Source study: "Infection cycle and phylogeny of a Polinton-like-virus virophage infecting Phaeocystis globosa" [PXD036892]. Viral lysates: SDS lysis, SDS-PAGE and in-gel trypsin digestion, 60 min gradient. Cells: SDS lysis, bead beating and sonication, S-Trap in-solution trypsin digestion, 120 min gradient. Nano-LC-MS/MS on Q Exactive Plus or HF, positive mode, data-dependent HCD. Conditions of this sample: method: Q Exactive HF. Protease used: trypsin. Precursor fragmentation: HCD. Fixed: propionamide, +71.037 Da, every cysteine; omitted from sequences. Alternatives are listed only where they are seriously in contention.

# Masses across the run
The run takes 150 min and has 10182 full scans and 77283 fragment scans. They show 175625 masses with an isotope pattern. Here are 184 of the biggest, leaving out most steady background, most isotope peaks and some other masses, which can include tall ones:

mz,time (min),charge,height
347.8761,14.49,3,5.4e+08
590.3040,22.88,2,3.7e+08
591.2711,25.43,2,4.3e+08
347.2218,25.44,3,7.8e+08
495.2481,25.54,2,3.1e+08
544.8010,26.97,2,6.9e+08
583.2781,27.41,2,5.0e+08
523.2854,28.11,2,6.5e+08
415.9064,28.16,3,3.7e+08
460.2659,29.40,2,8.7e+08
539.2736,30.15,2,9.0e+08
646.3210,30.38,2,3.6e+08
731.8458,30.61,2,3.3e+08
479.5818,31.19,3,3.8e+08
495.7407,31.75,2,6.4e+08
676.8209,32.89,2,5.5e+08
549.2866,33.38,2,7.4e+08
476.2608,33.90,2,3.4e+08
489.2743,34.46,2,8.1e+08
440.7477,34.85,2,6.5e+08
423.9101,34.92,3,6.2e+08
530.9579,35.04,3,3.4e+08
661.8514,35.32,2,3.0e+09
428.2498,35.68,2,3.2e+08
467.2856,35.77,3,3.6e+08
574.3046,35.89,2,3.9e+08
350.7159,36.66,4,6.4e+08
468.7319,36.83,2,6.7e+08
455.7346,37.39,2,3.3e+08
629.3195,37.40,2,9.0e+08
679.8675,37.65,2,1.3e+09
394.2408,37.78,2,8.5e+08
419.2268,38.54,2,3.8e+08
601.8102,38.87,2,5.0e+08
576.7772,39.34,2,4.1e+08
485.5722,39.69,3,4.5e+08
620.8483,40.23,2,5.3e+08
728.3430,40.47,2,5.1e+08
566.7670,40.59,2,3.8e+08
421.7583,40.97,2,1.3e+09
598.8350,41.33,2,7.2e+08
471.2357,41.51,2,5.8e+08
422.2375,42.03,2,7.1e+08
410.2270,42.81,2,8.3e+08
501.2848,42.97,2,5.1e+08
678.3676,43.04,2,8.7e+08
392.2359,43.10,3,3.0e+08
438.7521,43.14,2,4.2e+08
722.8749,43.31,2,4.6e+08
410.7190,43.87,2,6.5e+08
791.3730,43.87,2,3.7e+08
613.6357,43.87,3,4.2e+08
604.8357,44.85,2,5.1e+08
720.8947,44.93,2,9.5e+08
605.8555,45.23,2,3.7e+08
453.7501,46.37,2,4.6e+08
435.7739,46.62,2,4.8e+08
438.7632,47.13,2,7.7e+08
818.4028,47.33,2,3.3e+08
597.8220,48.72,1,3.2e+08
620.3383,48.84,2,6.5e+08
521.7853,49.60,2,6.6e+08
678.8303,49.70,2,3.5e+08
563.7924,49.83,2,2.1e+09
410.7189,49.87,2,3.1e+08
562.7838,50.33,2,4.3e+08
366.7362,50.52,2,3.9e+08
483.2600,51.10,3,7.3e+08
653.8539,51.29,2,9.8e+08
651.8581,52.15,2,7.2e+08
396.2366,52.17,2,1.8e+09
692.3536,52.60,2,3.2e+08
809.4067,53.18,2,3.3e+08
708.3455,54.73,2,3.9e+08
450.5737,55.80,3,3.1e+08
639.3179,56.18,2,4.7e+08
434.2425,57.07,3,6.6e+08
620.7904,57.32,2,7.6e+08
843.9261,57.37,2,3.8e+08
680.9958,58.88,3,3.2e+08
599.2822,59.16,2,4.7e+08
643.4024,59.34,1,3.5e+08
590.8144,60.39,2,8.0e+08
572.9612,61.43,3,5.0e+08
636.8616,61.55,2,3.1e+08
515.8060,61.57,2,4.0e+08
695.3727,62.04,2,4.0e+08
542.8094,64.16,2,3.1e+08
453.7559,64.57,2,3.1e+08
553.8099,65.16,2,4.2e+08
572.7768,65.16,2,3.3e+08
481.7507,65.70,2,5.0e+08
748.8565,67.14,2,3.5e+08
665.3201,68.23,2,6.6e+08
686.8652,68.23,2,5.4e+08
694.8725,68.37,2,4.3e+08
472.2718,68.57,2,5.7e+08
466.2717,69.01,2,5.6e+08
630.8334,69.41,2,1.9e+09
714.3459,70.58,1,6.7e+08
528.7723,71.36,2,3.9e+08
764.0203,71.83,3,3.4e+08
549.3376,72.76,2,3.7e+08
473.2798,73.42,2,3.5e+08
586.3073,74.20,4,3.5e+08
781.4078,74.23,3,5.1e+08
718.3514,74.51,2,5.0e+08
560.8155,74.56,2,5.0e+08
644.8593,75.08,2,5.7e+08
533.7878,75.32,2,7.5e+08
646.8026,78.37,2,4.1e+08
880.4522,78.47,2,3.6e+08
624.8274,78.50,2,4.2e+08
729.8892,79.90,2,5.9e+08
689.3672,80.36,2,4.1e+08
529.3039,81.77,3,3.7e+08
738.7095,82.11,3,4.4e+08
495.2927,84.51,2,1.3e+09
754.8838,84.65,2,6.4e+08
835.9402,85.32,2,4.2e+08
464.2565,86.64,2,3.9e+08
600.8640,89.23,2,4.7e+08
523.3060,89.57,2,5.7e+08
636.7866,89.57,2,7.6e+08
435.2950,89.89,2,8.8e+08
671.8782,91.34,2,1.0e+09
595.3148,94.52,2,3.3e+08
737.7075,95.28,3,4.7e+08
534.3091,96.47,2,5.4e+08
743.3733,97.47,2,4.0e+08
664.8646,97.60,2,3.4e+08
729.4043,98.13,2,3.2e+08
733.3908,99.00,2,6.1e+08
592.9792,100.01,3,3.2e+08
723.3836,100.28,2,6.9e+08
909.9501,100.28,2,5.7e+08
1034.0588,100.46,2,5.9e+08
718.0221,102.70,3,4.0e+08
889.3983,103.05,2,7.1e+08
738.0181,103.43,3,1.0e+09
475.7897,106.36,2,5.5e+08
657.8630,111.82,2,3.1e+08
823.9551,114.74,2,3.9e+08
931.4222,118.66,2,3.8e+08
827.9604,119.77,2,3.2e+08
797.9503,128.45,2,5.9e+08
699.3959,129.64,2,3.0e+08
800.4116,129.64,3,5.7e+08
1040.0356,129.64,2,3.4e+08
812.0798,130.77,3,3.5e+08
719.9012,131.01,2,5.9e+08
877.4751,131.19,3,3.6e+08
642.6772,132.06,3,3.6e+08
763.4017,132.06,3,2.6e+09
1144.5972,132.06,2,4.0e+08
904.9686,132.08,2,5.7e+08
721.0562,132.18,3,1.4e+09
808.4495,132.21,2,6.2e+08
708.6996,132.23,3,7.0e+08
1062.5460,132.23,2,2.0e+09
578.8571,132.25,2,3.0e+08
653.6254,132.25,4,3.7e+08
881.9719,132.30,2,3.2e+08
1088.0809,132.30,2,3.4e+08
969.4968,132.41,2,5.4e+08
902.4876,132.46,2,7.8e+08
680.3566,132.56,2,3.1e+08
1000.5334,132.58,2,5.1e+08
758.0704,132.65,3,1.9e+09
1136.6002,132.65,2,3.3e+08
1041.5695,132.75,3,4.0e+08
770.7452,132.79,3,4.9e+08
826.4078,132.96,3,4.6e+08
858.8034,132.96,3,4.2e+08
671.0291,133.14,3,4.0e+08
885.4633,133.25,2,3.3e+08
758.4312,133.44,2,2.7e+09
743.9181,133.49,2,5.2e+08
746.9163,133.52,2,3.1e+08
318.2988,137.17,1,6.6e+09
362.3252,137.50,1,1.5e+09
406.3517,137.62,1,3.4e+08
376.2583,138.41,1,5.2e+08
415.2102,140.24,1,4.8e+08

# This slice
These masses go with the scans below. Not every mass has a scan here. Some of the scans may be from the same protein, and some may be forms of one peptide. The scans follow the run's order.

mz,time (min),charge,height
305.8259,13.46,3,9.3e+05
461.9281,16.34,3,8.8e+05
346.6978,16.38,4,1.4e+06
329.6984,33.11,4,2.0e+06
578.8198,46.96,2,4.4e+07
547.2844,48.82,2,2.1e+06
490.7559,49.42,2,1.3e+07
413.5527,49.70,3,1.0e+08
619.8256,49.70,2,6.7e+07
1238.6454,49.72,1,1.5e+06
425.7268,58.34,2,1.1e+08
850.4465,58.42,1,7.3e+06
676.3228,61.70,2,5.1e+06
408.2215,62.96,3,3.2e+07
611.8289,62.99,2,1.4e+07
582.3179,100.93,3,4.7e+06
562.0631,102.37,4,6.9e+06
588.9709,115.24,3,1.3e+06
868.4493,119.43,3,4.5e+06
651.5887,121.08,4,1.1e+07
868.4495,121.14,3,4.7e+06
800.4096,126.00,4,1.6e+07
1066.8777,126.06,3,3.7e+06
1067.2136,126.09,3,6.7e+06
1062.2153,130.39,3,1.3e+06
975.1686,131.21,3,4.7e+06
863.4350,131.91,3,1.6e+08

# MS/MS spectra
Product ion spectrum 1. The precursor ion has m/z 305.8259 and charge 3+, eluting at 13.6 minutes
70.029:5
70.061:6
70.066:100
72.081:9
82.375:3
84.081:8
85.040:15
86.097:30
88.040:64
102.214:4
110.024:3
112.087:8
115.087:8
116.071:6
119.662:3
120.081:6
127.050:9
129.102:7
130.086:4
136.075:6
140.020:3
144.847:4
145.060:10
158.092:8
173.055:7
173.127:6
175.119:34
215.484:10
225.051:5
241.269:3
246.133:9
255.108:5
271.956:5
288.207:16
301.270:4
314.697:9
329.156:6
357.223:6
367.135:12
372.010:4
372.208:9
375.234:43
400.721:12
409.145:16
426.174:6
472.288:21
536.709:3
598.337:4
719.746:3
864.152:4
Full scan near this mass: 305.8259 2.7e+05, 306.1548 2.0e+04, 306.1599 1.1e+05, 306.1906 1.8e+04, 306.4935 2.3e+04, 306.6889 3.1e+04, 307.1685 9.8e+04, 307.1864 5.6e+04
Peak labels: 175.119 is y1 +R, 375.234 is y3 +SI, 472.288 is y4 +P, 314.697 is y5^2 +R, 372.208 is y6^2 +D, 400.721 is y7^2 +G, 173.055 is b2 +DG, 158.092 is y1-17, 357.223 is y3-18, 426.174 is b4-18, 88.040 is a1, 145.060 is a2, 329.156 is internal-GDR, 70.066 is imm. P, 86.097 is imm. L/I, 112.087 is imm. R-17
Rank 1: DGDRPSIR
Confidence: very strong, 99%

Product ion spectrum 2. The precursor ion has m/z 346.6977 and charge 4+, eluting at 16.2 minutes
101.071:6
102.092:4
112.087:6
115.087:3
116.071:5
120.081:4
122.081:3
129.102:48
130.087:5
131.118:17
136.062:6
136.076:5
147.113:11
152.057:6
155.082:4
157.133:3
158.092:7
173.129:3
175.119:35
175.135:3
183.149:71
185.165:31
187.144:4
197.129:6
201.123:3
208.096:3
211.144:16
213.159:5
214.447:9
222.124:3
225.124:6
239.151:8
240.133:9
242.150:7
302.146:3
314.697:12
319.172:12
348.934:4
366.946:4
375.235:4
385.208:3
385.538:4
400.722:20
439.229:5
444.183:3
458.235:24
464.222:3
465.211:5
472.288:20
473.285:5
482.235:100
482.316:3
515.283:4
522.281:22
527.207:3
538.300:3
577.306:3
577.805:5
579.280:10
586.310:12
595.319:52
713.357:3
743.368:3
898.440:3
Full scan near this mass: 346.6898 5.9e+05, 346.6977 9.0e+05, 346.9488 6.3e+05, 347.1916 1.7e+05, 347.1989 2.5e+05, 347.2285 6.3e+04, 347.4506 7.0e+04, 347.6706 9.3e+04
Compared with scan 1, the neutral mass is about 468.31 Da heavier. The peaks in common include that scan's y1, y3, y4, y5^2 and y7^2.
Peak labels: 175.119 is y1 +R, 375.235 is y3 +SI, 472.288 is y4 +P, 314.697 is y5^2 +R, 400.722 is y7^2 +GD, 458.235 is y8^2 +D, 522.281 is y9^2 +K, 586.310 is y10^2 +Q, 213.159 is b2 +VI, 158.092 is y1-17, 898.440 is y8-17, 577.306 is y10-18^2, 185.165 is a2, 444.183 is internal-DGDR, 101.071 is imm. Q, 112.087 is imm. R-17
Rank 1: VIQKDGDRPSIR
Confidence: very strong, 99%

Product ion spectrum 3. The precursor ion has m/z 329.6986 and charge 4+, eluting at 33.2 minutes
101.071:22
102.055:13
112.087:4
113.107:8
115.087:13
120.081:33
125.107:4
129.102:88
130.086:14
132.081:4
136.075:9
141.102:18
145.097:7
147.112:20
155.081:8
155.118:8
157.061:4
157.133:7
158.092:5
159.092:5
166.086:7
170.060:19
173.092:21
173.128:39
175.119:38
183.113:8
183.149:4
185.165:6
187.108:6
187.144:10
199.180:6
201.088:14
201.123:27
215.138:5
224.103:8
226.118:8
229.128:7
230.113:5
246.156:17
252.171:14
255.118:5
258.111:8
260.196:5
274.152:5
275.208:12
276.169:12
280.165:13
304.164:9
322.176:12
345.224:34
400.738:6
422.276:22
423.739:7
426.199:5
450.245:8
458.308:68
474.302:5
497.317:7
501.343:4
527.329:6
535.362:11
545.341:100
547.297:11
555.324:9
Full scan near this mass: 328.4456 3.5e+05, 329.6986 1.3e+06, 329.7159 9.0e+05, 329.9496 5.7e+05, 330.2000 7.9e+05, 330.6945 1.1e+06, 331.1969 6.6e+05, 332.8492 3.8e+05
Peak labels: 147.112 is y1 +K, 275.208 is y2 +K, 422.276 is y3 +F, 535.362 is y4 +I, 129.102 is y1-18, 130.086 is y1-17, 423.739 is y7-17^2, 101.071 is imm. Q, 102.055 is imm. E, 120.081 is imm. F
Rank 1: NLKPQAEIFKK
Confidence: moderate, 80%

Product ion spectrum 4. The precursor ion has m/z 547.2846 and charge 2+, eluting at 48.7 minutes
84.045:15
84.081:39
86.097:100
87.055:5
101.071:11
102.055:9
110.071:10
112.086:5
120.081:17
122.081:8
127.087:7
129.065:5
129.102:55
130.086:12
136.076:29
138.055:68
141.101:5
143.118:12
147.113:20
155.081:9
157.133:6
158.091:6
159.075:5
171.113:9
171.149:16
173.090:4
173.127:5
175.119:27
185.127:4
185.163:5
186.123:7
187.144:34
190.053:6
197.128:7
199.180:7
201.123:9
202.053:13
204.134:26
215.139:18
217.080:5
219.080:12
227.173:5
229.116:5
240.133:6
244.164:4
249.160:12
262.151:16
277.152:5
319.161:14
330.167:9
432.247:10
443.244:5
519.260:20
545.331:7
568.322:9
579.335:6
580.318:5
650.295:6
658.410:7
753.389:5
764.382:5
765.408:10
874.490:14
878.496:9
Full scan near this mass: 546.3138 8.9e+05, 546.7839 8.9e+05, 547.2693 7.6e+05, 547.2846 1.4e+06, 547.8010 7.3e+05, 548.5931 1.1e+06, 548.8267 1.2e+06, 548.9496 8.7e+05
Peak labels: 147.113 is y1 +K, 204.134 is y2 +G, 319.161 is y3 +D, 432.247 is y4 +L, 545.331 is y5 +L, 658.410 is y6 +L, 874.490 is y8 +SE, 219.080 is b2 +AM[Oxidation], 129.102 is y1-18, 130.086 is y1-17, 186.123 is y2-18, 155.081 is b2-64, 330.167 is internal-SEL, 84.045 is imm. E-18, 84.081 is imm. K-17, 86.097 is imm. L/I, 102.055 is imm. E
Rank 1: AM[Oxidation]SELLLDGK with an M+1 precursor
Confidence: very strong, 99%

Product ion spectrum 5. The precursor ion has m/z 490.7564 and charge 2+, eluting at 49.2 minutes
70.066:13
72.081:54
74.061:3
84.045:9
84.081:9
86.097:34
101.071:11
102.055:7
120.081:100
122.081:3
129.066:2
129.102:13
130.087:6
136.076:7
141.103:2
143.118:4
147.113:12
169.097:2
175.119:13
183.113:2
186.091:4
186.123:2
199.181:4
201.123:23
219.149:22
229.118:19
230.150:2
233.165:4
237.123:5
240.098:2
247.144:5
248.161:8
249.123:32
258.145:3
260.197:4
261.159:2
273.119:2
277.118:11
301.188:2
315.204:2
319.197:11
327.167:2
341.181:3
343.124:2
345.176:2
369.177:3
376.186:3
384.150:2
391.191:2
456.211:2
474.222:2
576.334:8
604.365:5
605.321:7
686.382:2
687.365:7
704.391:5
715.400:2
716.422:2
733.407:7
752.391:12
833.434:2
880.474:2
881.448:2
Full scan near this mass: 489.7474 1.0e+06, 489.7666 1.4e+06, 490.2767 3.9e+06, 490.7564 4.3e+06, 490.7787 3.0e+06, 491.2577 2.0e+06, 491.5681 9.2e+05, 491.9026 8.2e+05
Peak labels: 175.119 is y1 +R, 391.191 is y3 +TD, 605.321 is y5 +LT, 752.391 is y6 +F, 229.118 is b2 +VE, 376.186 is b3 +F, 273.119 is y2-17, 201.123 is a2, 233.165 is internal-FL-28, 249.123 is internal-EF-28, 261.159 is internal-FL, 277.118 is internal-EF, 72.081 is imm. V, 74.061 is imm. T, 84.045 is imm. E-18, 86.097 is imm. L/I, 102.055 is imm. E, 120.081 is imm. F
Rank 1: VEFLTTDR
Confidence: strong, 95%

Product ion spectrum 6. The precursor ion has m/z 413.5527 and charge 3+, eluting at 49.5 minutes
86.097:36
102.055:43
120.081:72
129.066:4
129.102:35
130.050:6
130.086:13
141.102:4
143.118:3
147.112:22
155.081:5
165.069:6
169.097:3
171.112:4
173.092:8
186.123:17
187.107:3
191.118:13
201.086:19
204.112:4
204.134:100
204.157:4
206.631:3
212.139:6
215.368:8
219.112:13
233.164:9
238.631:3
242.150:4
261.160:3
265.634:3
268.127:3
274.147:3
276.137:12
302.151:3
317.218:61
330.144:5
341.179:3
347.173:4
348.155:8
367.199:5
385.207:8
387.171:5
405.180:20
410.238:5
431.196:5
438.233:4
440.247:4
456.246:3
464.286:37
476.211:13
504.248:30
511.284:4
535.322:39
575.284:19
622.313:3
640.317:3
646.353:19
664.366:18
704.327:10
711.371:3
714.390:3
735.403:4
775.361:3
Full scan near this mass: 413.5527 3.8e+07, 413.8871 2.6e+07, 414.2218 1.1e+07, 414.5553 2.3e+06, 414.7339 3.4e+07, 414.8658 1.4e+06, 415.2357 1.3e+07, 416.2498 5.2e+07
Peak labels: 147.112 is y1 +K, 204.134 is y2 +G, 317.218 is y3 +L, 464.286 is y4 +F, 535.322 is y5 +A, 664.366 is y6 +E, 735.403 is y7 +A, 276.137 is b2 +M[Oxidation]K, 405.180 is b3 +E, 504.248 is b4 +V, 575.284 is b5 +A, 704.327 is b6 +E, 775.361 is b7 +A, 129.102 is y1-18, 130.086 is y1-17, 186.123 is y2-18, 187.107 is y2-17, 646.353 is y6-18, 212.139 is b2-64, 341.179 is b3-64, 387.171 is b3-18, 440.247 is b4-64, 511.284 is b5-64, 711.371 is b7-64, 143.118 is internal-VA-28, 171.112 is internal-VA, 173.092 is internal-AE-28, 191.118 is internal-AF-28, 201.086 is internal-AE, 219.112 is internal-AF, 233.164 is internal-FL-28, 261.160 is internal-FL, 330.144 is internal-EAF-18, 348.155 is internal-EAF, 86.097 is imm. L/I, 102.055 is imm. E, 120.081 is imm. F
Rank 1: M[Oxidation]KEVAEAFLGK
Confidence: very strong, 99%

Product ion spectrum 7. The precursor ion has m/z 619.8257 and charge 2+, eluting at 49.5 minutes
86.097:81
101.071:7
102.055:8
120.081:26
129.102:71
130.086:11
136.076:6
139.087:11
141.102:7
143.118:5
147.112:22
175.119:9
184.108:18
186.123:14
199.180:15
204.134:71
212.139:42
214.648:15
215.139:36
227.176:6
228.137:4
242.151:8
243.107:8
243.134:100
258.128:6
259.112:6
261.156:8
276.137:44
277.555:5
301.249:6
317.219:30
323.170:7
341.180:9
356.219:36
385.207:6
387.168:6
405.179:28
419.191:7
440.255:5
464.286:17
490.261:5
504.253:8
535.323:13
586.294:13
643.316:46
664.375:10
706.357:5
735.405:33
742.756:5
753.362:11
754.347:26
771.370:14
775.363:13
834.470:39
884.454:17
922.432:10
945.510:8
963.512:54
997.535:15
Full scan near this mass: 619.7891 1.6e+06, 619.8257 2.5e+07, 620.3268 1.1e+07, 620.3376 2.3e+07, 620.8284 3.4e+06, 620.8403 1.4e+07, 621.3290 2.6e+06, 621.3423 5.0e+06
Same neutral mass as scan 6, in a different charge state and at about the same time. Recurring here: that scan's b4, b7, y1, y2, y3, y4, y5 and y7.
Peak labels: 147.112 is y1 +K, 204.134 is y2 +G, 317.219 is y3 +L, 464.286 is y4 +F, 535.323 is y5 +A, 735.405 is y7 +AE, 834.470 is y8 +V, 963.512 is y9 +E, 276.137 is b2 +M[Oxidation]K, 405.179 is b3 +E, 504.253 is b4 +V, 775.363 is b7 +AEA, 922.432 is b8 +F, 129.102 is y1-18, 130.086 is y1-17, 186.123 is y2-18, 945.510 is y9-18, 212.139 is b2-64, 258.128 is b2-18, 259.112 is b2-17, 341.180 is b3-64, 387.168 is b3-18, 419.191 is internal-AEAF, 86.097 is imm. L/I, 102.055 is imm. E, 120.081 is imm. F
Rank 1: M[Oxidation]KEVAEAFLGK
Confidence: very strong, 99%

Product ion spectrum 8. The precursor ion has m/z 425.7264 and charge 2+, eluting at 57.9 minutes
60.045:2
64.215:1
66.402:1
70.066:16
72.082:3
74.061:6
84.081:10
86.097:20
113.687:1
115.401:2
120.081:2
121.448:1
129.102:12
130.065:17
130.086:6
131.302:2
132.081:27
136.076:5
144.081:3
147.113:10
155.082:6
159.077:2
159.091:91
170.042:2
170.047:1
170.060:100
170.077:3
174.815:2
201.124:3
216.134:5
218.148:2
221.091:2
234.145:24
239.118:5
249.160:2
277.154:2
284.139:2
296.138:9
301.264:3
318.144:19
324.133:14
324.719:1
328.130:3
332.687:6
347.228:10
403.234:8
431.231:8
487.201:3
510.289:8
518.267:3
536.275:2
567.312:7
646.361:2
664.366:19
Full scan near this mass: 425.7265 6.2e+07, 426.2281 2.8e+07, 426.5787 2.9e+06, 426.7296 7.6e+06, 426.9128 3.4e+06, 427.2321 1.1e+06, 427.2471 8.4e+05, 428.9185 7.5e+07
Peak labels: 147.113 is y1 +K, 234.145 is y2 +S, 347.228 is y3 +L, 510.289 is y4 +Y, 567.312 is y5 +G, 664.366 is y6 +P, 332.687 is y6^2, 284.139 is b2 +WP, 129.102 is y1-18, 130.086 is y1-17, 216.134 is y2-18, 646.361 is y6-18, 155.082 is internal-PG, 201.124 is internal-LS, 221.091 is internal-GY, 249.160 is internal-YL-28, 277.154 is internal-YL, 318.144 is internal-PGY, 431.231 is internal-PGYL, 60.045 is imm. S, 70.066 is imm. P, 84.081 is imm. K-17, 86.097 is imm. L/I, 136.076 is imm. Y, 159.091 is imm. W
Rank 1: WPGYLSK
Confidence: very strong, 99%

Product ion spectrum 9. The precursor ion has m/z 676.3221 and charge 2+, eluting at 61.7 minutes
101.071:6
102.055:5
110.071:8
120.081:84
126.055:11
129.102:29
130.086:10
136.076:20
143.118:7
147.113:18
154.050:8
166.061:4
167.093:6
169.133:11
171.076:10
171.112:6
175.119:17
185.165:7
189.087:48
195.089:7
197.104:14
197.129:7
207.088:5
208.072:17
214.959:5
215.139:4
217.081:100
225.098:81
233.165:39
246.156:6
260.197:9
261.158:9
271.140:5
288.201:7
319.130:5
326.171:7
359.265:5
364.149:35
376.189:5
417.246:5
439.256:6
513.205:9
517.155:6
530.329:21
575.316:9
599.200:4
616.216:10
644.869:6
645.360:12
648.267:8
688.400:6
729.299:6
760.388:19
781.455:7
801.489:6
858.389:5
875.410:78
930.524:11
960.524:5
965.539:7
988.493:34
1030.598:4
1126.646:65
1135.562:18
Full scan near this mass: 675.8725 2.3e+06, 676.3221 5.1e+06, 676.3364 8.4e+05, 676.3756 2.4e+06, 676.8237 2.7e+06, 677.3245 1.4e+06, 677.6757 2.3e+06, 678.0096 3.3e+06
Peak labels: 147.113 is y1 +K, 260.197 is y2 +I, 359.265 is y3 +V, 530.329 is y5 +GN, 645.360 is y6 +D, 760.388 is y7 +D, 875.410 is y8 +D, 988.493 is y9 +I, 1135.562 is y10 +F, 217.081 is b2 +SE, 364.149 is b3 +F, 129.102 is y1-18, 130.086 is y1-17, 858.389 is y8-17, 189.087 is a2, 233.165 is internal-FI-28, 261.158 is internal-FI, 271.140 is internal-GNV, 376.189 is internal-FID, 102.055 is imm. E, 120.081 is imm. F
Rank 1: SEFIDDDGNVIK
Confidence: very strong, 99%

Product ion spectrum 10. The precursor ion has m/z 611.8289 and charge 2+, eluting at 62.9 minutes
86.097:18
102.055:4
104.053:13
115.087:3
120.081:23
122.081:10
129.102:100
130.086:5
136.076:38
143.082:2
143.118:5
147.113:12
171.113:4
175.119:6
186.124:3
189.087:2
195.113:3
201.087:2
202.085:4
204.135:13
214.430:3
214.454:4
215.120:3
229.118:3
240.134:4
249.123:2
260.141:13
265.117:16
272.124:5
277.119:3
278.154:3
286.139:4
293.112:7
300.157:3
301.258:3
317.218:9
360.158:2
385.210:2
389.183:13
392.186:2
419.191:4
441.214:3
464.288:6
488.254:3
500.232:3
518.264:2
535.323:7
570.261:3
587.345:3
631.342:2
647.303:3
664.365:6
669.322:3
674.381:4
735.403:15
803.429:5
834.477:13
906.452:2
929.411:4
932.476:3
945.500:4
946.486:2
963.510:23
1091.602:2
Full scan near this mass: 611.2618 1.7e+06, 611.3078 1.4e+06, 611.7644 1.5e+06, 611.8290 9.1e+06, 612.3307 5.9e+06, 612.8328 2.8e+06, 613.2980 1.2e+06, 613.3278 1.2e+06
Against scan 6, this peptide measures about 15.99 Da lighter. Shared peaks include scan 6's y1, y2, y3, y4, y5, y6 and y7. Shifted by that mass: that scan's b2 to 260.141, b3 to 389.183, b4 to 488.254.
Peak labels: 147.113 is y1 +K, 204.135 is y2 +G, 317.218 is y3 +L, 464.288 is y4 +F, 535.323 is y5 +A, 664.365 is y6 +E, 735.403 is y7 +A, 834.477 is y8 +V, 963.510 is y9 +E, 1091.602 is y10 +K, 260.141 is b2 +MK, 389.183 is b3 +E, 488.254 is b4 +V, 906.452 is b8, 129.102 is y1-18, 130.086 is y1-17, 186.124 is y2-18, 945.500 is y9-18, 946.486 is y9-17, 143.118 is internal-VA-28, 171.113 is internal-VA, 201.087 is internal-AE, 229.118 is internal-EV, 272.124 is internal-AEA, 300.157 is internal-EVA, 419.191 is internal-AEAF, 86.097 is imm. L/I, 102.055 is imm. E, 104.053 is imm. M, 120.081 is imm. F
Rank 1: MKEVAEAFLGK
Confidence: very strong, 99%

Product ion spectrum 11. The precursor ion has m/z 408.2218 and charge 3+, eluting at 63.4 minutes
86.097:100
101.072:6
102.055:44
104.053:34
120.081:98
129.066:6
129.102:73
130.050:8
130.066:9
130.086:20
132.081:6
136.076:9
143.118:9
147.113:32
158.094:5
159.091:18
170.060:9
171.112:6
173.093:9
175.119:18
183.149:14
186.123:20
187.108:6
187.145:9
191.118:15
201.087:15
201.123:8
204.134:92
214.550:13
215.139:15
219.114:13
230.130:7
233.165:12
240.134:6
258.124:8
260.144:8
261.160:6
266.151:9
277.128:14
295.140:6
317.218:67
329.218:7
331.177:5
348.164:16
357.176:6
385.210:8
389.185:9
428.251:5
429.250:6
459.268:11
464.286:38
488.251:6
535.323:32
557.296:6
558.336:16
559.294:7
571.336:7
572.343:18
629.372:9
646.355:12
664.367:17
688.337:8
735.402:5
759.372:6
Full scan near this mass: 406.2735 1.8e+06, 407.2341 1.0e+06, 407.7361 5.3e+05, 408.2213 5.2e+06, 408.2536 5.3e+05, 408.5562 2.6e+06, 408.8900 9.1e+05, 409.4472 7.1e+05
Same neutral mass as scan 10, at another charge. The peaks in common include scan 10's b4, y1, y2, y3, y4, y5, y6 and y7.
Peak labels: 147.113 is y1 +K, 204.134 is y2 +G, 317.218 is y3 +L, 464.286 is y4 +F, 535.323 is y5 +A, 664.367 is y6 +E, 735.402 is y7 +A, 260.144 is b2 +MK, 389.185 is b3 +E, 488.251 is b4 +V, 559.294 is b5 +A, 688.337 is b6 +E, 759.372 is b7 +A, 129.102 is y1-18, 130.086 is y1-17, 186.123 is y2-18, 187.108 is y2-17, 646.355 is y6-18, 143.118 is internal-VA-28, 171.112 is internal-VA, 173.093 is internal-AE-28, 191.118 is internal-AF-28, 201.087 is internal-AE, 219.114 is internal-AF, 233.165 is internal-FL-28, 261.160 is internal-FL, 428.251 is internal-KEVA, 86.097 is imm. L/I, 102.055 is imm. E, 104.053 is imm. M, 120.081 is imm. F
Rank 1: MKEVAEAFLGK
Confidence: very strong, 99%

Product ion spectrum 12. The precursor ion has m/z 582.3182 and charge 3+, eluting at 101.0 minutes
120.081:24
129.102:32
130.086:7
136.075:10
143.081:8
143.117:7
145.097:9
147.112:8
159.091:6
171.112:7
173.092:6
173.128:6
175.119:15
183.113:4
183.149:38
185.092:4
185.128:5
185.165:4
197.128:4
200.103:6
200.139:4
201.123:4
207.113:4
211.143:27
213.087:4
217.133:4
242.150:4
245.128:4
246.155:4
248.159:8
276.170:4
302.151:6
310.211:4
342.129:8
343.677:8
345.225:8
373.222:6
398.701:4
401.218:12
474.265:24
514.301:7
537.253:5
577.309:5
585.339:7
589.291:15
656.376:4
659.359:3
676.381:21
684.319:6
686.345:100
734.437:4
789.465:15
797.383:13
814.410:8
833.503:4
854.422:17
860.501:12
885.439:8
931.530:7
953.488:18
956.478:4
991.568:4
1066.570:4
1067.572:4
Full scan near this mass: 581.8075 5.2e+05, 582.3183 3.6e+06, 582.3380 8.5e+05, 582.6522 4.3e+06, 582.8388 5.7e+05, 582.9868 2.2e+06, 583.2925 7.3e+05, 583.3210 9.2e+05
Peak labels: 175.119 is y1 +R, 246.155 is y2 +A, 345.225 is y3 +V, 474.265 is y4 +E, 589.291 is y5 +D, 686.345 is y6 +P, 343.677 is y6^2, 814.410 is y7 +Q, 885.439 is y8 +A, 956.478 is y9 +A, 276.170 is b2 +KF, 373.222 is b3 +P, 577.309 is b5 +FG, 676.381 is b6 +V, 789.465 is b7 +L, 860.501 is b8 +A, 931.530 is b9 +A, 797.383 is y7-17, 398.701 is y7-18^2, 659.359 is b6-17, 143.081 is internal-AA, 143.117 is internal-VA-28, 171.112 is internal-VA, 185.092 is internal-PD-28, 185.128 is internal-LA, 200.103 is internal-AQ, 213.087 is internal-PD, 217.133 is internal-FP-28, 245.128 is internal-FP, 302.151 is internal-PFG, 342.129 is internal-PDE, 401.218 is internal-PFGV, 514.301 is internal-PFGVL, 585.339 is internal-PFGVLA, 120.081 is imm. F
Rank 1: KFPFGVLAAQPDEVAR
Confidence: very strong, 99%

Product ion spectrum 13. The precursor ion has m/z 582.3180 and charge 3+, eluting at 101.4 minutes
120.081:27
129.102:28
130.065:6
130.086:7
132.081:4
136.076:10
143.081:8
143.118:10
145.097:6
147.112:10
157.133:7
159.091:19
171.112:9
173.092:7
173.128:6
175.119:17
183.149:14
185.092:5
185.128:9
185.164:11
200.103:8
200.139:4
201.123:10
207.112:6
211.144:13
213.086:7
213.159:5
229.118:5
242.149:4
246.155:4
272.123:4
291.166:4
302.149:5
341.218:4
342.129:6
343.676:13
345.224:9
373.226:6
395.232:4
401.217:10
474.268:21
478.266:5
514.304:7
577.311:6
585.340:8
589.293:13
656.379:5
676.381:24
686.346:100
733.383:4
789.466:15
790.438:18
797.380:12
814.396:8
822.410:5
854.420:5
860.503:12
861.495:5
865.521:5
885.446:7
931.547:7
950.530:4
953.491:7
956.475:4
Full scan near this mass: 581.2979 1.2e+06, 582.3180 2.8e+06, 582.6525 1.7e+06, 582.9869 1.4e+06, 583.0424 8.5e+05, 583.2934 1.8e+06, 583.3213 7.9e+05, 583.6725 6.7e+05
The same precursor as scan 12 and at about the same time. Shared peaks include scan 12's y3, y4, y5, y6, y6^2, y7, y8 and y9.
Peak labels: 175.119 is y1 +R, 246.155 is y2 +A, 345.224 is y3 +V, 474.268 is y4 +E, 589.293 is y5 +D, 686.346 is y6 +P, 343.676 is y6^2, 814.396 is y7 +Q, 885.446 is y8 +A, 956.475 is y9 +A, 373.226 is b3 +KFP, 577.311 is b5 +FG, 676.381 is b6 +V, 789.466 is b7 +L, 395.232 is b7^2, 860.503 is b8 +A, 931.547 is b9 +A, 797.380 is y7-17, 143.081 is internal-AA, 143.118 is internal-VA-28, 157.133 is internal-LA-28, 171.112 is internal-VA, 185.092 is internal-PD-28, 185.128 is internal-LA, 185.164 is internal-VL-28, 200.103 is internal-AQ, 201.123 is internal-EV-28, 213.086 is internal-PD, 213.159 is internal-VL, 229.118 is internal-EV, 302.149 is internal-PFG, 341.218 is internal-GVLA, 342.129 is internal-PDE, 401.217 is internal-PFGV, 514.304 is internal-PFGVL, 585.340 is internal-PFGVLA, 120.081 is imm. F
Rank 1: KFPFGVLAAQPDEVAR
Confidence: very strong, 99%

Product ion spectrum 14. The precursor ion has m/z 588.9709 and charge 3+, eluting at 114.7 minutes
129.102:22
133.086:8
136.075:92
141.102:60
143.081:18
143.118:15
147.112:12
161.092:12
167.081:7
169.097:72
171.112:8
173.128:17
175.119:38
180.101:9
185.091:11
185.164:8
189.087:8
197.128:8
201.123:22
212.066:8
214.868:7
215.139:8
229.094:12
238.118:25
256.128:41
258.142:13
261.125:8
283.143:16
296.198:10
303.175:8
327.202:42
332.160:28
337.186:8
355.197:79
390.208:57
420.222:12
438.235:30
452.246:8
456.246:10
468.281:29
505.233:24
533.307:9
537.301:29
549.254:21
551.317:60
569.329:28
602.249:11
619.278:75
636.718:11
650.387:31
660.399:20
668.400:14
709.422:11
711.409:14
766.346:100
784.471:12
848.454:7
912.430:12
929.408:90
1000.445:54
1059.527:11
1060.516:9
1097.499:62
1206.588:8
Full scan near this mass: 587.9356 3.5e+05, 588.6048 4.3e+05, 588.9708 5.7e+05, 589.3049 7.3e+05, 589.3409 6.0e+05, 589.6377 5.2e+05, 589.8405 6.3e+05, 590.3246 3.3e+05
Peak labels: 175.119 is y1 +R, 303.175 is y2 +Q, 390.208 is y3 +S, 505.233 is y4 +D, 619.278 is y5 +N, 766.346 is y6 +F, 929.408 is y7 +Y, 1000.445 is y8 +A, 1097.499 is y9 +P, 549.254 is y9^2, 185.091 is b2 +PS, 256.128 is b3 +A, 355.197 is b4 +V, 468.281 is b5 +I, 569.329 is b6 +T, 668.400 is b7 +V, 602.249 is y5-17, 167.081 is b2-18, 238.118 is b3-18, 337.186 is b4-18, 551.317 is b6-18, 650.387 is b7-18, 327.202 is a4, 141.102 is internal-PA-28, 143.118 is internal-AV-28, 169.097 is internal-PA, 171.112 is internal-AV, 173.128 is internal-TV-28, 197.128 is internal-VP, 201.123 is internal-TV, 215.139 is internal-IT, 258.142 is internal-SAV, 332.160 is internal-PAY, 136.075 is imm. Y
Rank 1: PSAVITVPAYFNDSQR
Confidence: very strong, 99%

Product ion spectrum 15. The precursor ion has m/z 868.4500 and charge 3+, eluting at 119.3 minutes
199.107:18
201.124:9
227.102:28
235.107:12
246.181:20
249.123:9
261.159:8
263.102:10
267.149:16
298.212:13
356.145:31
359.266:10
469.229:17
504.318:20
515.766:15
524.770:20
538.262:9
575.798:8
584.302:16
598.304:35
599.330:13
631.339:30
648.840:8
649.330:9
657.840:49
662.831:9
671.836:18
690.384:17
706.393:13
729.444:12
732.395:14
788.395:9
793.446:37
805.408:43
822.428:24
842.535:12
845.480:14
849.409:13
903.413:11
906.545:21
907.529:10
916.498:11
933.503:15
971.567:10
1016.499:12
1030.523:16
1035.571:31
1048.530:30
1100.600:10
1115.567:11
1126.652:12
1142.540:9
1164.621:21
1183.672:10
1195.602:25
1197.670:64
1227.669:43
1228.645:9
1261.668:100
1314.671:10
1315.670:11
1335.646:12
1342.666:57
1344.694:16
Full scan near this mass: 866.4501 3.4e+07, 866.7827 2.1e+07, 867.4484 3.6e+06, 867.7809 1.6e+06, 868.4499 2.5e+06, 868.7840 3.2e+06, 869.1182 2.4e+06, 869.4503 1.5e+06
Peak labels: no assignments
Rank 1: no peptide assigned

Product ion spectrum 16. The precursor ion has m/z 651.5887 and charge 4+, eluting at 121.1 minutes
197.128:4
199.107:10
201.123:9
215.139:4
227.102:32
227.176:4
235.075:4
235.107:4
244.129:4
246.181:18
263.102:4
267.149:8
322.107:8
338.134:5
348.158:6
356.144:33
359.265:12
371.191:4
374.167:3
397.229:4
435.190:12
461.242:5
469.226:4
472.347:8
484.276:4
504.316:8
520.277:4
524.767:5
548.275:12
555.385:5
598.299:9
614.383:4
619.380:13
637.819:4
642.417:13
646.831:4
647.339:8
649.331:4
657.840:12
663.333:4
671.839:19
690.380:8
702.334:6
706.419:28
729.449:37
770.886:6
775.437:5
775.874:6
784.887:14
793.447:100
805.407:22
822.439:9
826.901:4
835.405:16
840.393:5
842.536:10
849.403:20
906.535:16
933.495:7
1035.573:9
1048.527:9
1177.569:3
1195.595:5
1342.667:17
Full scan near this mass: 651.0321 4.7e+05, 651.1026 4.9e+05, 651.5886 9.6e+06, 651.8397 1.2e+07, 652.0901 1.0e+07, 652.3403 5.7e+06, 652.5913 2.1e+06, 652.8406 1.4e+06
Peak labels: no assignments
Rank 1: unknown

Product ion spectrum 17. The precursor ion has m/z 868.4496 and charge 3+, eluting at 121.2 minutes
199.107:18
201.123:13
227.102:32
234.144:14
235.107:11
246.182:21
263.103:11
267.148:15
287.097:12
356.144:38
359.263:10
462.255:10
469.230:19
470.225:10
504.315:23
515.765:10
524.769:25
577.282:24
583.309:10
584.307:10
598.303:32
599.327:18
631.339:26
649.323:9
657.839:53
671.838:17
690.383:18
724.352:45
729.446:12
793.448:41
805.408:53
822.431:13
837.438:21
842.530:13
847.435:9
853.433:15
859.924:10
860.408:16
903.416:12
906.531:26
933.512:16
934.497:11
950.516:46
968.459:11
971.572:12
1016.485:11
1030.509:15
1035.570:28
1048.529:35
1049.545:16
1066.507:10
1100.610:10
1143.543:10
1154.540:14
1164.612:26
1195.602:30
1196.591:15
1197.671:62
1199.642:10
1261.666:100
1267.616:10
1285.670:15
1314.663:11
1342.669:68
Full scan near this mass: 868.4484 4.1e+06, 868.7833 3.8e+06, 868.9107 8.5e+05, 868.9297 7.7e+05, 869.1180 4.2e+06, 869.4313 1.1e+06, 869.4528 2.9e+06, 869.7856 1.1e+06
Peak labels: no assignments
Rank 1: not identified

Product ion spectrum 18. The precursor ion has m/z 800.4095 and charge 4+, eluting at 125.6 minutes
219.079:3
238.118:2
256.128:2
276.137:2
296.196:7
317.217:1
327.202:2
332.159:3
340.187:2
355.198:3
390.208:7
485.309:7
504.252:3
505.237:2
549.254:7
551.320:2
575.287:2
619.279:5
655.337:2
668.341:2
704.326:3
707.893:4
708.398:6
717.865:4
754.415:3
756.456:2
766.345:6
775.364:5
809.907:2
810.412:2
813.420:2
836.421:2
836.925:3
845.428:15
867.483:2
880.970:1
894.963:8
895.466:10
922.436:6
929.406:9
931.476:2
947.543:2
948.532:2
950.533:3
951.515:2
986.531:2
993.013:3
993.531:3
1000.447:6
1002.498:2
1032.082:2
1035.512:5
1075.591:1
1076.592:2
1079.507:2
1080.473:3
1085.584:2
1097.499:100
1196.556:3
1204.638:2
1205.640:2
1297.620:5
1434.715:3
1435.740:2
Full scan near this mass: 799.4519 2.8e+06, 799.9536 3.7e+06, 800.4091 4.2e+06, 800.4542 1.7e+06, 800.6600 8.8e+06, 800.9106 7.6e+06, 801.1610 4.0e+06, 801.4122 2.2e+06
Compared with scan 7, this peptide measures about 1959.97 Da heavier. Shared peaks include scan 7's b2, b4, b7 and b8.
Peak labels: 390.208 is y3 +SQR, 505.237 is y4 +D, 619.279 is y5 +N, 766.345 is y6 +F, 929.406 is y7 +Y, 1000.447 is y8 +A, 1097.499 is y9 +P, 549.254 is y9^2, 1196.556 is y10 +V, 1297.620 is y11 +T, 276.137 is b2 +M[Oxidation]K, 504.252 is b4 +EV, 575.287 is b5 +A, 704.326 is b6 +E, 775.364 is b7 +A, 922.436 is b8 +F, 1035.512 is b9 +L, 668.341 is b12^2 +GKD, 1434.715 is b13 +V, 717.865 is b13^2, 809.907 is b15^2 +PS, 845.428 is b16^2 +A, 894.963 is b17^2 +V, 951.515 is b18^2 +I, 1079.507 is y9-18, 1080.473 is y9-17, 836.421 is b16-18^2, 836.925 is b16-17^2, 993.013 is b19-18^2, 993.531 is b19-17^2, 238.118 is internal-PSA-18, 256.128 is internal-PSA, 332.159 is internal-PAY, 355.198 is internal-VPSA, 810.412 is b15^2 M+1, 895.466 is b17^2 M+1
Rank 1: M[Oxidation]KEVAEAFLGKDVPSAVITVPAYFNDSQR
Confidence: very strong, 99%

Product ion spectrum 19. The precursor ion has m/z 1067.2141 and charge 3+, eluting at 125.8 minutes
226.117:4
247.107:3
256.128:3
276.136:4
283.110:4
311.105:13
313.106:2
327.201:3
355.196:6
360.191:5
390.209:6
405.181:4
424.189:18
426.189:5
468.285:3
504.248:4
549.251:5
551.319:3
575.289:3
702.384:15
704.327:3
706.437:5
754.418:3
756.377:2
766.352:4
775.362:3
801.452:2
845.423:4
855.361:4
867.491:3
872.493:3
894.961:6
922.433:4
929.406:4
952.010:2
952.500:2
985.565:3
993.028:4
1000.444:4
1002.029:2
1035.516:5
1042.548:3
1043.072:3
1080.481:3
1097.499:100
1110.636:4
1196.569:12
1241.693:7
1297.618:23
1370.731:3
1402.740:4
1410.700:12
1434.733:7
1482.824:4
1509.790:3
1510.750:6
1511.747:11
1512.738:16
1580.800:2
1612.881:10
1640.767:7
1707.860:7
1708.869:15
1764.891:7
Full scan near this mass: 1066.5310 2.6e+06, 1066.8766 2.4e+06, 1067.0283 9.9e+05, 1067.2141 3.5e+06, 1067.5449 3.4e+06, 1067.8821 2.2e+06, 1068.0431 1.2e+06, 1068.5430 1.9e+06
Peak labels: 390.209 is y3 +SQR, 766.352 is y6 +FND, 929.406 is y7 +Y, 1000.444 is y8 +A, 1097.499 is y9 +P, 549.251 is y9^2, 1196.569 is y10 +V, 1297.618 is y11 +T, 1410.700 is y12 +I, 1580.800 is y14 +AV, 1764.891 is y16 +PS, 276.136 is b2 +M[Oxidation]K, 405.181 is b3 +E, 504.248 is b4 +V, 575.289 is b5 +A, 704.327 is b6 +E, 775.362 is b7 +A, 922.433 is b8 +F, 1035.516 is b9 +L, 1434.733 is b13, 845.423 is b16^2 +PSA, 894.961 is b17^2 +V, 1002.029 is b19^2 +IT, 1512.738 is b28^2, 1080.481 is y9-17, 1370.731 is b13-64, 993.028 is b19-18^2, 1042.548 is b20-18^2, 256.128 is internal-PSA, 355.196 is internal-VPSA
Rank 1: M[Oxidation]KEVAEAFLGKDVPSAVITVPAYFNDSQR with an M+1 precursor
Confidence: very strong, 99%

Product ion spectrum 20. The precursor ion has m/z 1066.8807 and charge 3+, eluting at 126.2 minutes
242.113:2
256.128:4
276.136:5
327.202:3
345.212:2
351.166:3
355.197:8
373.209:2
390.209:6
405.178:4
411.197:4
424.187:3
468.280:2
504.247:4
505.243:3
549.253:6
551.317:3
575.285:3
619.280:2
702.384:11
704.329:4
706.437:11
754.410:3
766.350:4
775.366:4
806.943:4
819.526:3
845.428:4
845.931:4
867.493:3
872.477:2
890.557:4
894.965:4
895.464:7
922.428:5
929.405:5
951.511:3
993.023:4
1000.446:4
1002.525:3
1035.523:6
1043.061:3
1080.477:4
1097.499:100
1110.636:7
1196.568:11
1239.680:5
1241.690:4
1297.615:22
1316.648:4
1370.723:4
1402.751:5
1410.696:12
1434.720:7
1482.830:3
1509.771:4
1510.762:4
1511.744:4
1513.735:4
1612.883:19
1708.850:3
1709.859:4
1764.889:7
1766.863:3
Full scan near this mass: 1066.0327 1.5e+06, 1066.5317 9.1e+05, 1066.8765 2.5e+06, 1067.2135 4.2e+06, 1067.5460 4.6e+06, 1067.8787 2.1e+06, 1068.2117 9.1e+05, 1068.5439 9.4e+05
Same neutral mass as scan 18, at another charge. Shared peaks include that scan's y5, y6, y7, y8, y9, y9^2, y10 and y11.
Peak labels: 390.209 is y3 +SQR, 505.243 is y4 +D, 619.280 is y5 +N, 766.350 is y6 +F, 929.405 is y7 +Y, 1000.446 is y8 +A, 1097.499 is y9 +P, 549.253 is y9^2, 1196.568 is y10 +V, 1297.615 is y11 +T, 1410.696 is y12 +I, 1509.771 is y13 +V, 1764.889 is y16 +PSA, 276.136 is b2 +M[Oxidation]K, 405.178 is b3 +E, 504.247 is b4 +V, 575.285 is b5 +A, 704.329 is b6 +E, 775.366 is b7 +A, 922.428 is b8 +F, 1035.523 is b9 +L, 1434.720 is b13, 845.428 is b16^2 +PSA, 894.965 is b17^2 +V, 951.511 is b18^2 +I, 1080.477 is y9-17, 1370.723 is b13-64, 993.023 is b19-18^2, 1043.061 is b20-17^2, 256.128 is internal-PSA, 355.197 is internal-VPSA, 468.280 is internal-PSAVI, 845.931 is b16^2 M+1, 895.464 is b17^2 M+1, 1510.762 is y13 M+1
Rank 1: M[Oxidation]KEVAEAFLGKDVPSAVITVPAYFNDSQR
Confidence: very strong, 99%

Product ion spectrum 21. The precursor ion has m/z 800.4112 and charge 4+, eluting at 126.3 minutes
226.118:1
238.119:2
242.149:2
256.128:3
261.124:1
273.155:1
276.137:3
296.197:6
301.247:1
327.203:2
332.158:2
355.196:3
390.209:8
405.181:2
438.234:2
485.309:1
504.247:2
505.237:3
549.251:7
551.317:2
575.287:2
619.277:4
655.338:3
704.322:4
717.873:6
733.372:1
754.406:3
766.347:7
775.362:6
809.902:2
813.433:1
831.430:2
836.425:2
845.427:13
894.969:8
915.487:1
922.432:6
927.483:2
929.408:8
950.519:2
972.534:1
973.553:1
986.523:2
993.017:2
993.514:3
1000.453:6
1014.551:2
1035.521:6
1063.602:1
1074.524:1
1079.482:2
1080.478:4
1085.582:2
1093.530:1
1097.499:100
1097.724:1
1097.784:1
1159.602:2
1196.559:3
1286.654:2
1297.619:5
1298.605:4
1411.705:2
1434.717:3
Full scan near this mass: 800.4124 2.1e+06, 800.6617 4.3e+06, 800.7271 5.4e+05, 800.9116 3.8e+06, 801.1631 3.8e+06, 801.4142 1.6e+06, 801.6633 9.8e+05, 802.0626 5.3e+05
The same neutral mass as scan 20, in a different charge state and at about the same time. Shared peaks include scan 20's y5, y6, y7, y8, y9, y9^2, y10 and y11.
Peak labels: 390.209 is y3 +SQR, 505.237 is y4 +D, 619.277 is y5 +N, 766.347 is y6 +F, 929.408 is y7 +Y, 1000.453 is y8 +A, 1097.499 is y9 +P, 549.251 is y9^2, 1196.559 is y10 +V, 1297.619 is y11 +T, 276.137 is b2 +M[Oxidation]K, 405.181 is b3 +E, 504.247 is b4 +V, 575.287 is b5 +A, 704.322 is b6 +E, 775.362 is b7 +A, 922.432 is b8 +F, 1035.521 is b9 +L, 1434.717 is b13, 717.873 is b13^2, 809.902 is b15^2 +PS, 845.427 is b16^2 +A, 894.969 is b17^2 +V, 1079.482 is y9-18, 1080.478 is y9-17, 1074.524 is b10-18, 836.425 is b16-18^2, 993.017 is b19-18^2, 993.514 is b19-17^2, 238.119 is internal-PSA-18, 256.128 is internal-PSA, 332.158 is internal-PAY, 355.196 is internal-VPSA
Rank 1: M[Oxidation]KEVAEAFLGKDVPSAVITVPAYFNDSQR
Confidence: very strong, 99%

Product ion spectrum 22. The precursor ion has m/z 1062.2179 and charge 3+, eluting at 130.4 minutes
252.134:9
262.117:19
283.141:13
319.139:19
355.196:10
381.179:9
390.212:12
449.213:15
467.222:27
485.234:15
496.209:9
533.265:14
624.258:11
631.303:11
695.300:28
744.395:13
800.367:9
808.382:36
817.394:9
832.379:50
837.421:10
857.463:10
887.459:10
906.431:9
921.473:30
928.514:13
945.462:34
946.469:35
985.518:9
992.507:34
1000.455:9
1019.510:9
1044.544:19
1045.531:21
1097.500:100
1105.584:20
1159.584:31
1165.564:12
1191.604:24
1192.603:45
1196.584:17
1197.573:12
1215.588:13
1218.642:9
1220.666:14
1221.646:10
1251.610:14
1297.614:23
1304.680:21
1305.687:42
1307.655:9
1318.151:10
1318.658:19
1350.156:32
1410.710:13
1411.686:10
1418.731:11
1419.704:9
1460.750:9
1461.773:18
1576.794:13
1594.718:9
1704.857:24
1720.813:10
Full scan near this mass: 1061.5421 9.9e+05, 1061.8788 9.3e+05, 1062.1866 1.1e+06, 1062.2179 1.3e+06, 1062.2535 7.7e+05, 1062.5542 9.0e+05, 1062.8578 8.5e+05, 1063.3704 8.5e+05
Peak labels: 390.212 is y3 +SQR, 1000.455 is y8, 1097.500 is y9 +P, 1196.584 is y10 +V, 1297.614 is y11 +T, 1410.710 is y12 +I, 906.431 is b8, 1019.510 is b9 +L, 1418.731 is b13, 837.421 is b16^2 +PSA, 1045.531 is y19-17^2, 985.518 is b19-17^2, 355.196 is internal-VPSA
Rank 1: MKEVAEAFLGKDVPSAVITVPAYFNDSQR with an M+2 precursor
Confidence: strong, 90%

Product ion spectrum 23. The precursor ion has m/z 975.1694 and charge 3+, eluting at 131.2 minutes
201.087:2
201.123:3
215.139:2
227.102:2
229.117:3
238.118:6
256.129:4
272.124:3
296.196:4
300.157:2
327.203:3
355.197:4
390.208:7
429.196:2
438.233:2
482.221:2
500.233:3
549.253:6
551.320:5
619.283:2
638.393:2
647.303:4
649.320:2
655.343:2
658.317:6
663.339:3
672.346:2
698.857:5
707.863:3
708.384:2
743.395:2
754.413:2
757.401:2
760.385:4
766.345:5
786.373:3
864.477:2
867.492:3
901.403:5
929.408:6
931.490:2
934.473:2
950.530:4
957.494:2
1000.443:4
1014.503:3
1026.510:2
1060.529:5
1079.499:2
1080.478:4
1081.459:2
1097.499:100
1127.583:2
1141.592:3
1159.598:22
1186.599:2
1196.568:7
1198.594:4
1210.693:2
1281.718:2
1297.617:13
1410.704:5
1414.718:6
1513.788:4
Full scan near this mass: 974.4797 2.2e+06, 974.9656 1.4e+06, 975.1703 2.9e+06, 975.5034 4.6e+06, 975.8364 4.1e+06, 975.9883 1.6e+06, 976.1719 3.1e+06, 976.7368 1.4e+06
Relative to scan 14, the neutral mass is about 1158.60 Da heavier. Shared peaks include scan 14's y3, y5, y6, y7, y8, y9 and y9^2. Moved by the same mass: that scan's b3 to 1414.718 (b14 here), b4 to 1513.788 (b15 here).
Peak labels: 390.208 is y3 +SQR, 619.283 is y5 +ND, 766.345 is y6 +F, 929.408 is y7 +Y, 1000.443 is y8 +A, 1097.499 is y9 +P, 549.253 is y9^2, 1196.568 is y10 +V, 1297.617 is y11 +T, 649.320 is y11^2, 1410.704 is y12 +I, 229.117 is b2 +EV, 300.157 is b3 +A, 429.196 is b4 +E, 500.233 is b5 +A, 647.303 is b6 +F, 760.385 is b7 +L, 1060.529 is b10 +GKD, 1159.598 is b11 +V, 672.346 is b13^2 +PS, 1414.718 is b14 +A, 707.863 is b14^2, 1513.788 is b15 +V, 757.401 is b15^2, 1079.499 is y9-18, 1080.478 is y9-17, 482.221 is b5-18, 1141.592 is b11-18, 663.339 is b13-18^2, 698.857 is b14-18^2, 201.123 is a2, 201.087 is internal-AE, 215.139 is internal-IT, 238.118 is internal-PSA-18, 256.129 is internal-PSA, 272.124 is internal-AEA, 355.197 is internal-VPSA
Rank 1: EVAEAFLGKDVPSAVITVPAYFNDSQR
Confidence: very strong, 99%

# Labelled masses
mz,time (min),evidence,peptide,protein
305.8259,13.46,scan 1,DGDRPSIR,Heat shock protein 70 (A0A7S0HJD5)
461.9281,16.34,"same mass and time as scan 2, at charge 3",VIQKDGDRPSIR,Heat shock protein 70 (A0A7S0HJD5)
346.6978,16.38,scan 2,VIQKDGDRPSIR,Heat shock protein 70 (A0A7S0HJD5)
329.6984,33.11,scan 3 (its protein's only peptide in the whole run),NLKPQAEIFKK (uncertain),"Saposin B-type domain-containing protein (A0A7S0F1M7), if the peptide is right (rests on one peptide)"
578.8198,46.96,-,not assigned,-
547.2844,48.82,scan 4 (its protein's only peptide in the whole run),AM[Oxidation]SELLLDGK with an M+1 precursor,FAD dependent oxidoreductase domain-containing protein (A0A7S0EYM8) (rests on one peptide)
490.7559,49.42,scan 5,VEFLTTDR,Chlorophyll(Ide) b reductase (A0A7S0F7W6)
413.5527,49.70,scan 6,M[Oxidation]KEVAEAFLGK,Heat shock protein 70 (A0A7S0HJD5)
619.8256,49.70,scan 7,M[Oxidation]KEVAEAFLGK,Heat shock protein 70 (A0A7S0HJD5)
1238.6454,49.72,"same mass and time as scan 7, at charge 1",M[Oxidation]KEVAEAFLGK,Heat shock protein 70 (A0A7S0HJD5)
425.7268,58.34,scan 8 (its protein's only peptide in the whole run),WPGYLSK,Uncharacterized protein (A0A7S0HJG8) (rests on one peptide)
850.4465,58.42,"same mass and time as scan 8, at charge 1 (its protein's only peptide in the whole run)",WPGYLSK,Uncharacterized protein (A0A7S0HJG8) (rests on one peptide)
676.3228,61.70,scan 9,SEFIDDDGNVIK,Chlorophyll(Ide) b reductase (A0A7S0F7W6)
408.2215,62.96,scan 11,MKEVAEAFLGK,Heat shock protein 70 (A0A7S0HJD5)
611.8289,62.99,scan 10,MKEVAEAFLGK,Heat shock protein 70 (A0A7S0HJD5)
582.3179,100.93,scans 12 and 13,KFPFGVLAAQPDEVAR,Chlorophyll(Ide) b reductase (A0A7S0F7W6)
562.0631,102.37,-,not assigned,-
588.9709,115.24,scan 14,PSAVITVPAYFNDSQR,Heat shock protein 70 (A0A7S0HJD5)
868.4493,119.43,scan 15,not assigned,-
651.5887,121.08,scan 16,not assigned,-
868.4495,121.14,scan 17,not assigned,-
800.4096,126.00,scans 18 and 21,M[Oxidation]KEVAEAFLGKDVPSAVITVPAYFNDSQR,Heat shock protein 70 (A0A7S0HJD5)
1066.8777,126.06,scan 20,M[Oxidation]KEVAEAFLGKDVPSAVITVPAYFNDSQR,Heat shock protein 70 (A0A7S0HJD5)
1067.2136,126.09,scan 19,M[Oxidation]KEVAEAFLGKDVPSAVITVPAYFNDSQR with an M+1 precursor,Heat shock protein 70 (A0A7S0HJD5)
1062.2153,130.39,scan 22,MKEVAEAFLGKDVPSAVITVPAYFNDSQR with an M+2 precursor,Heat shock protein 70 (A0A7S0HJD5)
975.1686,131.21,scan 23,EVAEAFLGKDVPSAVITVPAYFNDSQR,Heat shock protein 70 (A0A7S0HJD5)
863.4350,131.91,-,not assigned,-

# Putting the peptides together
- Scans 1, 2, 6, 7, 10, 11, 14, 18, 19, 20, 21, 22 and 23: 6 peptides of Heat shock protein 70 (PANT1444_LOCUS8552, A0A7S0HJD5, Phaeocystis antarctica). These scans cover residues 42-53 and 76-104 of its 128 residues.
- Scans 5, 9, 12 and 13: 3 peptides of Chlorophyll(Ide) b reductase (PANT1444_LOCUS17194, A0A7S0F7W6, Phaeocystis antarctica). These scans cover residues 270-285, 301-308 and 323-334 of its 349 residues.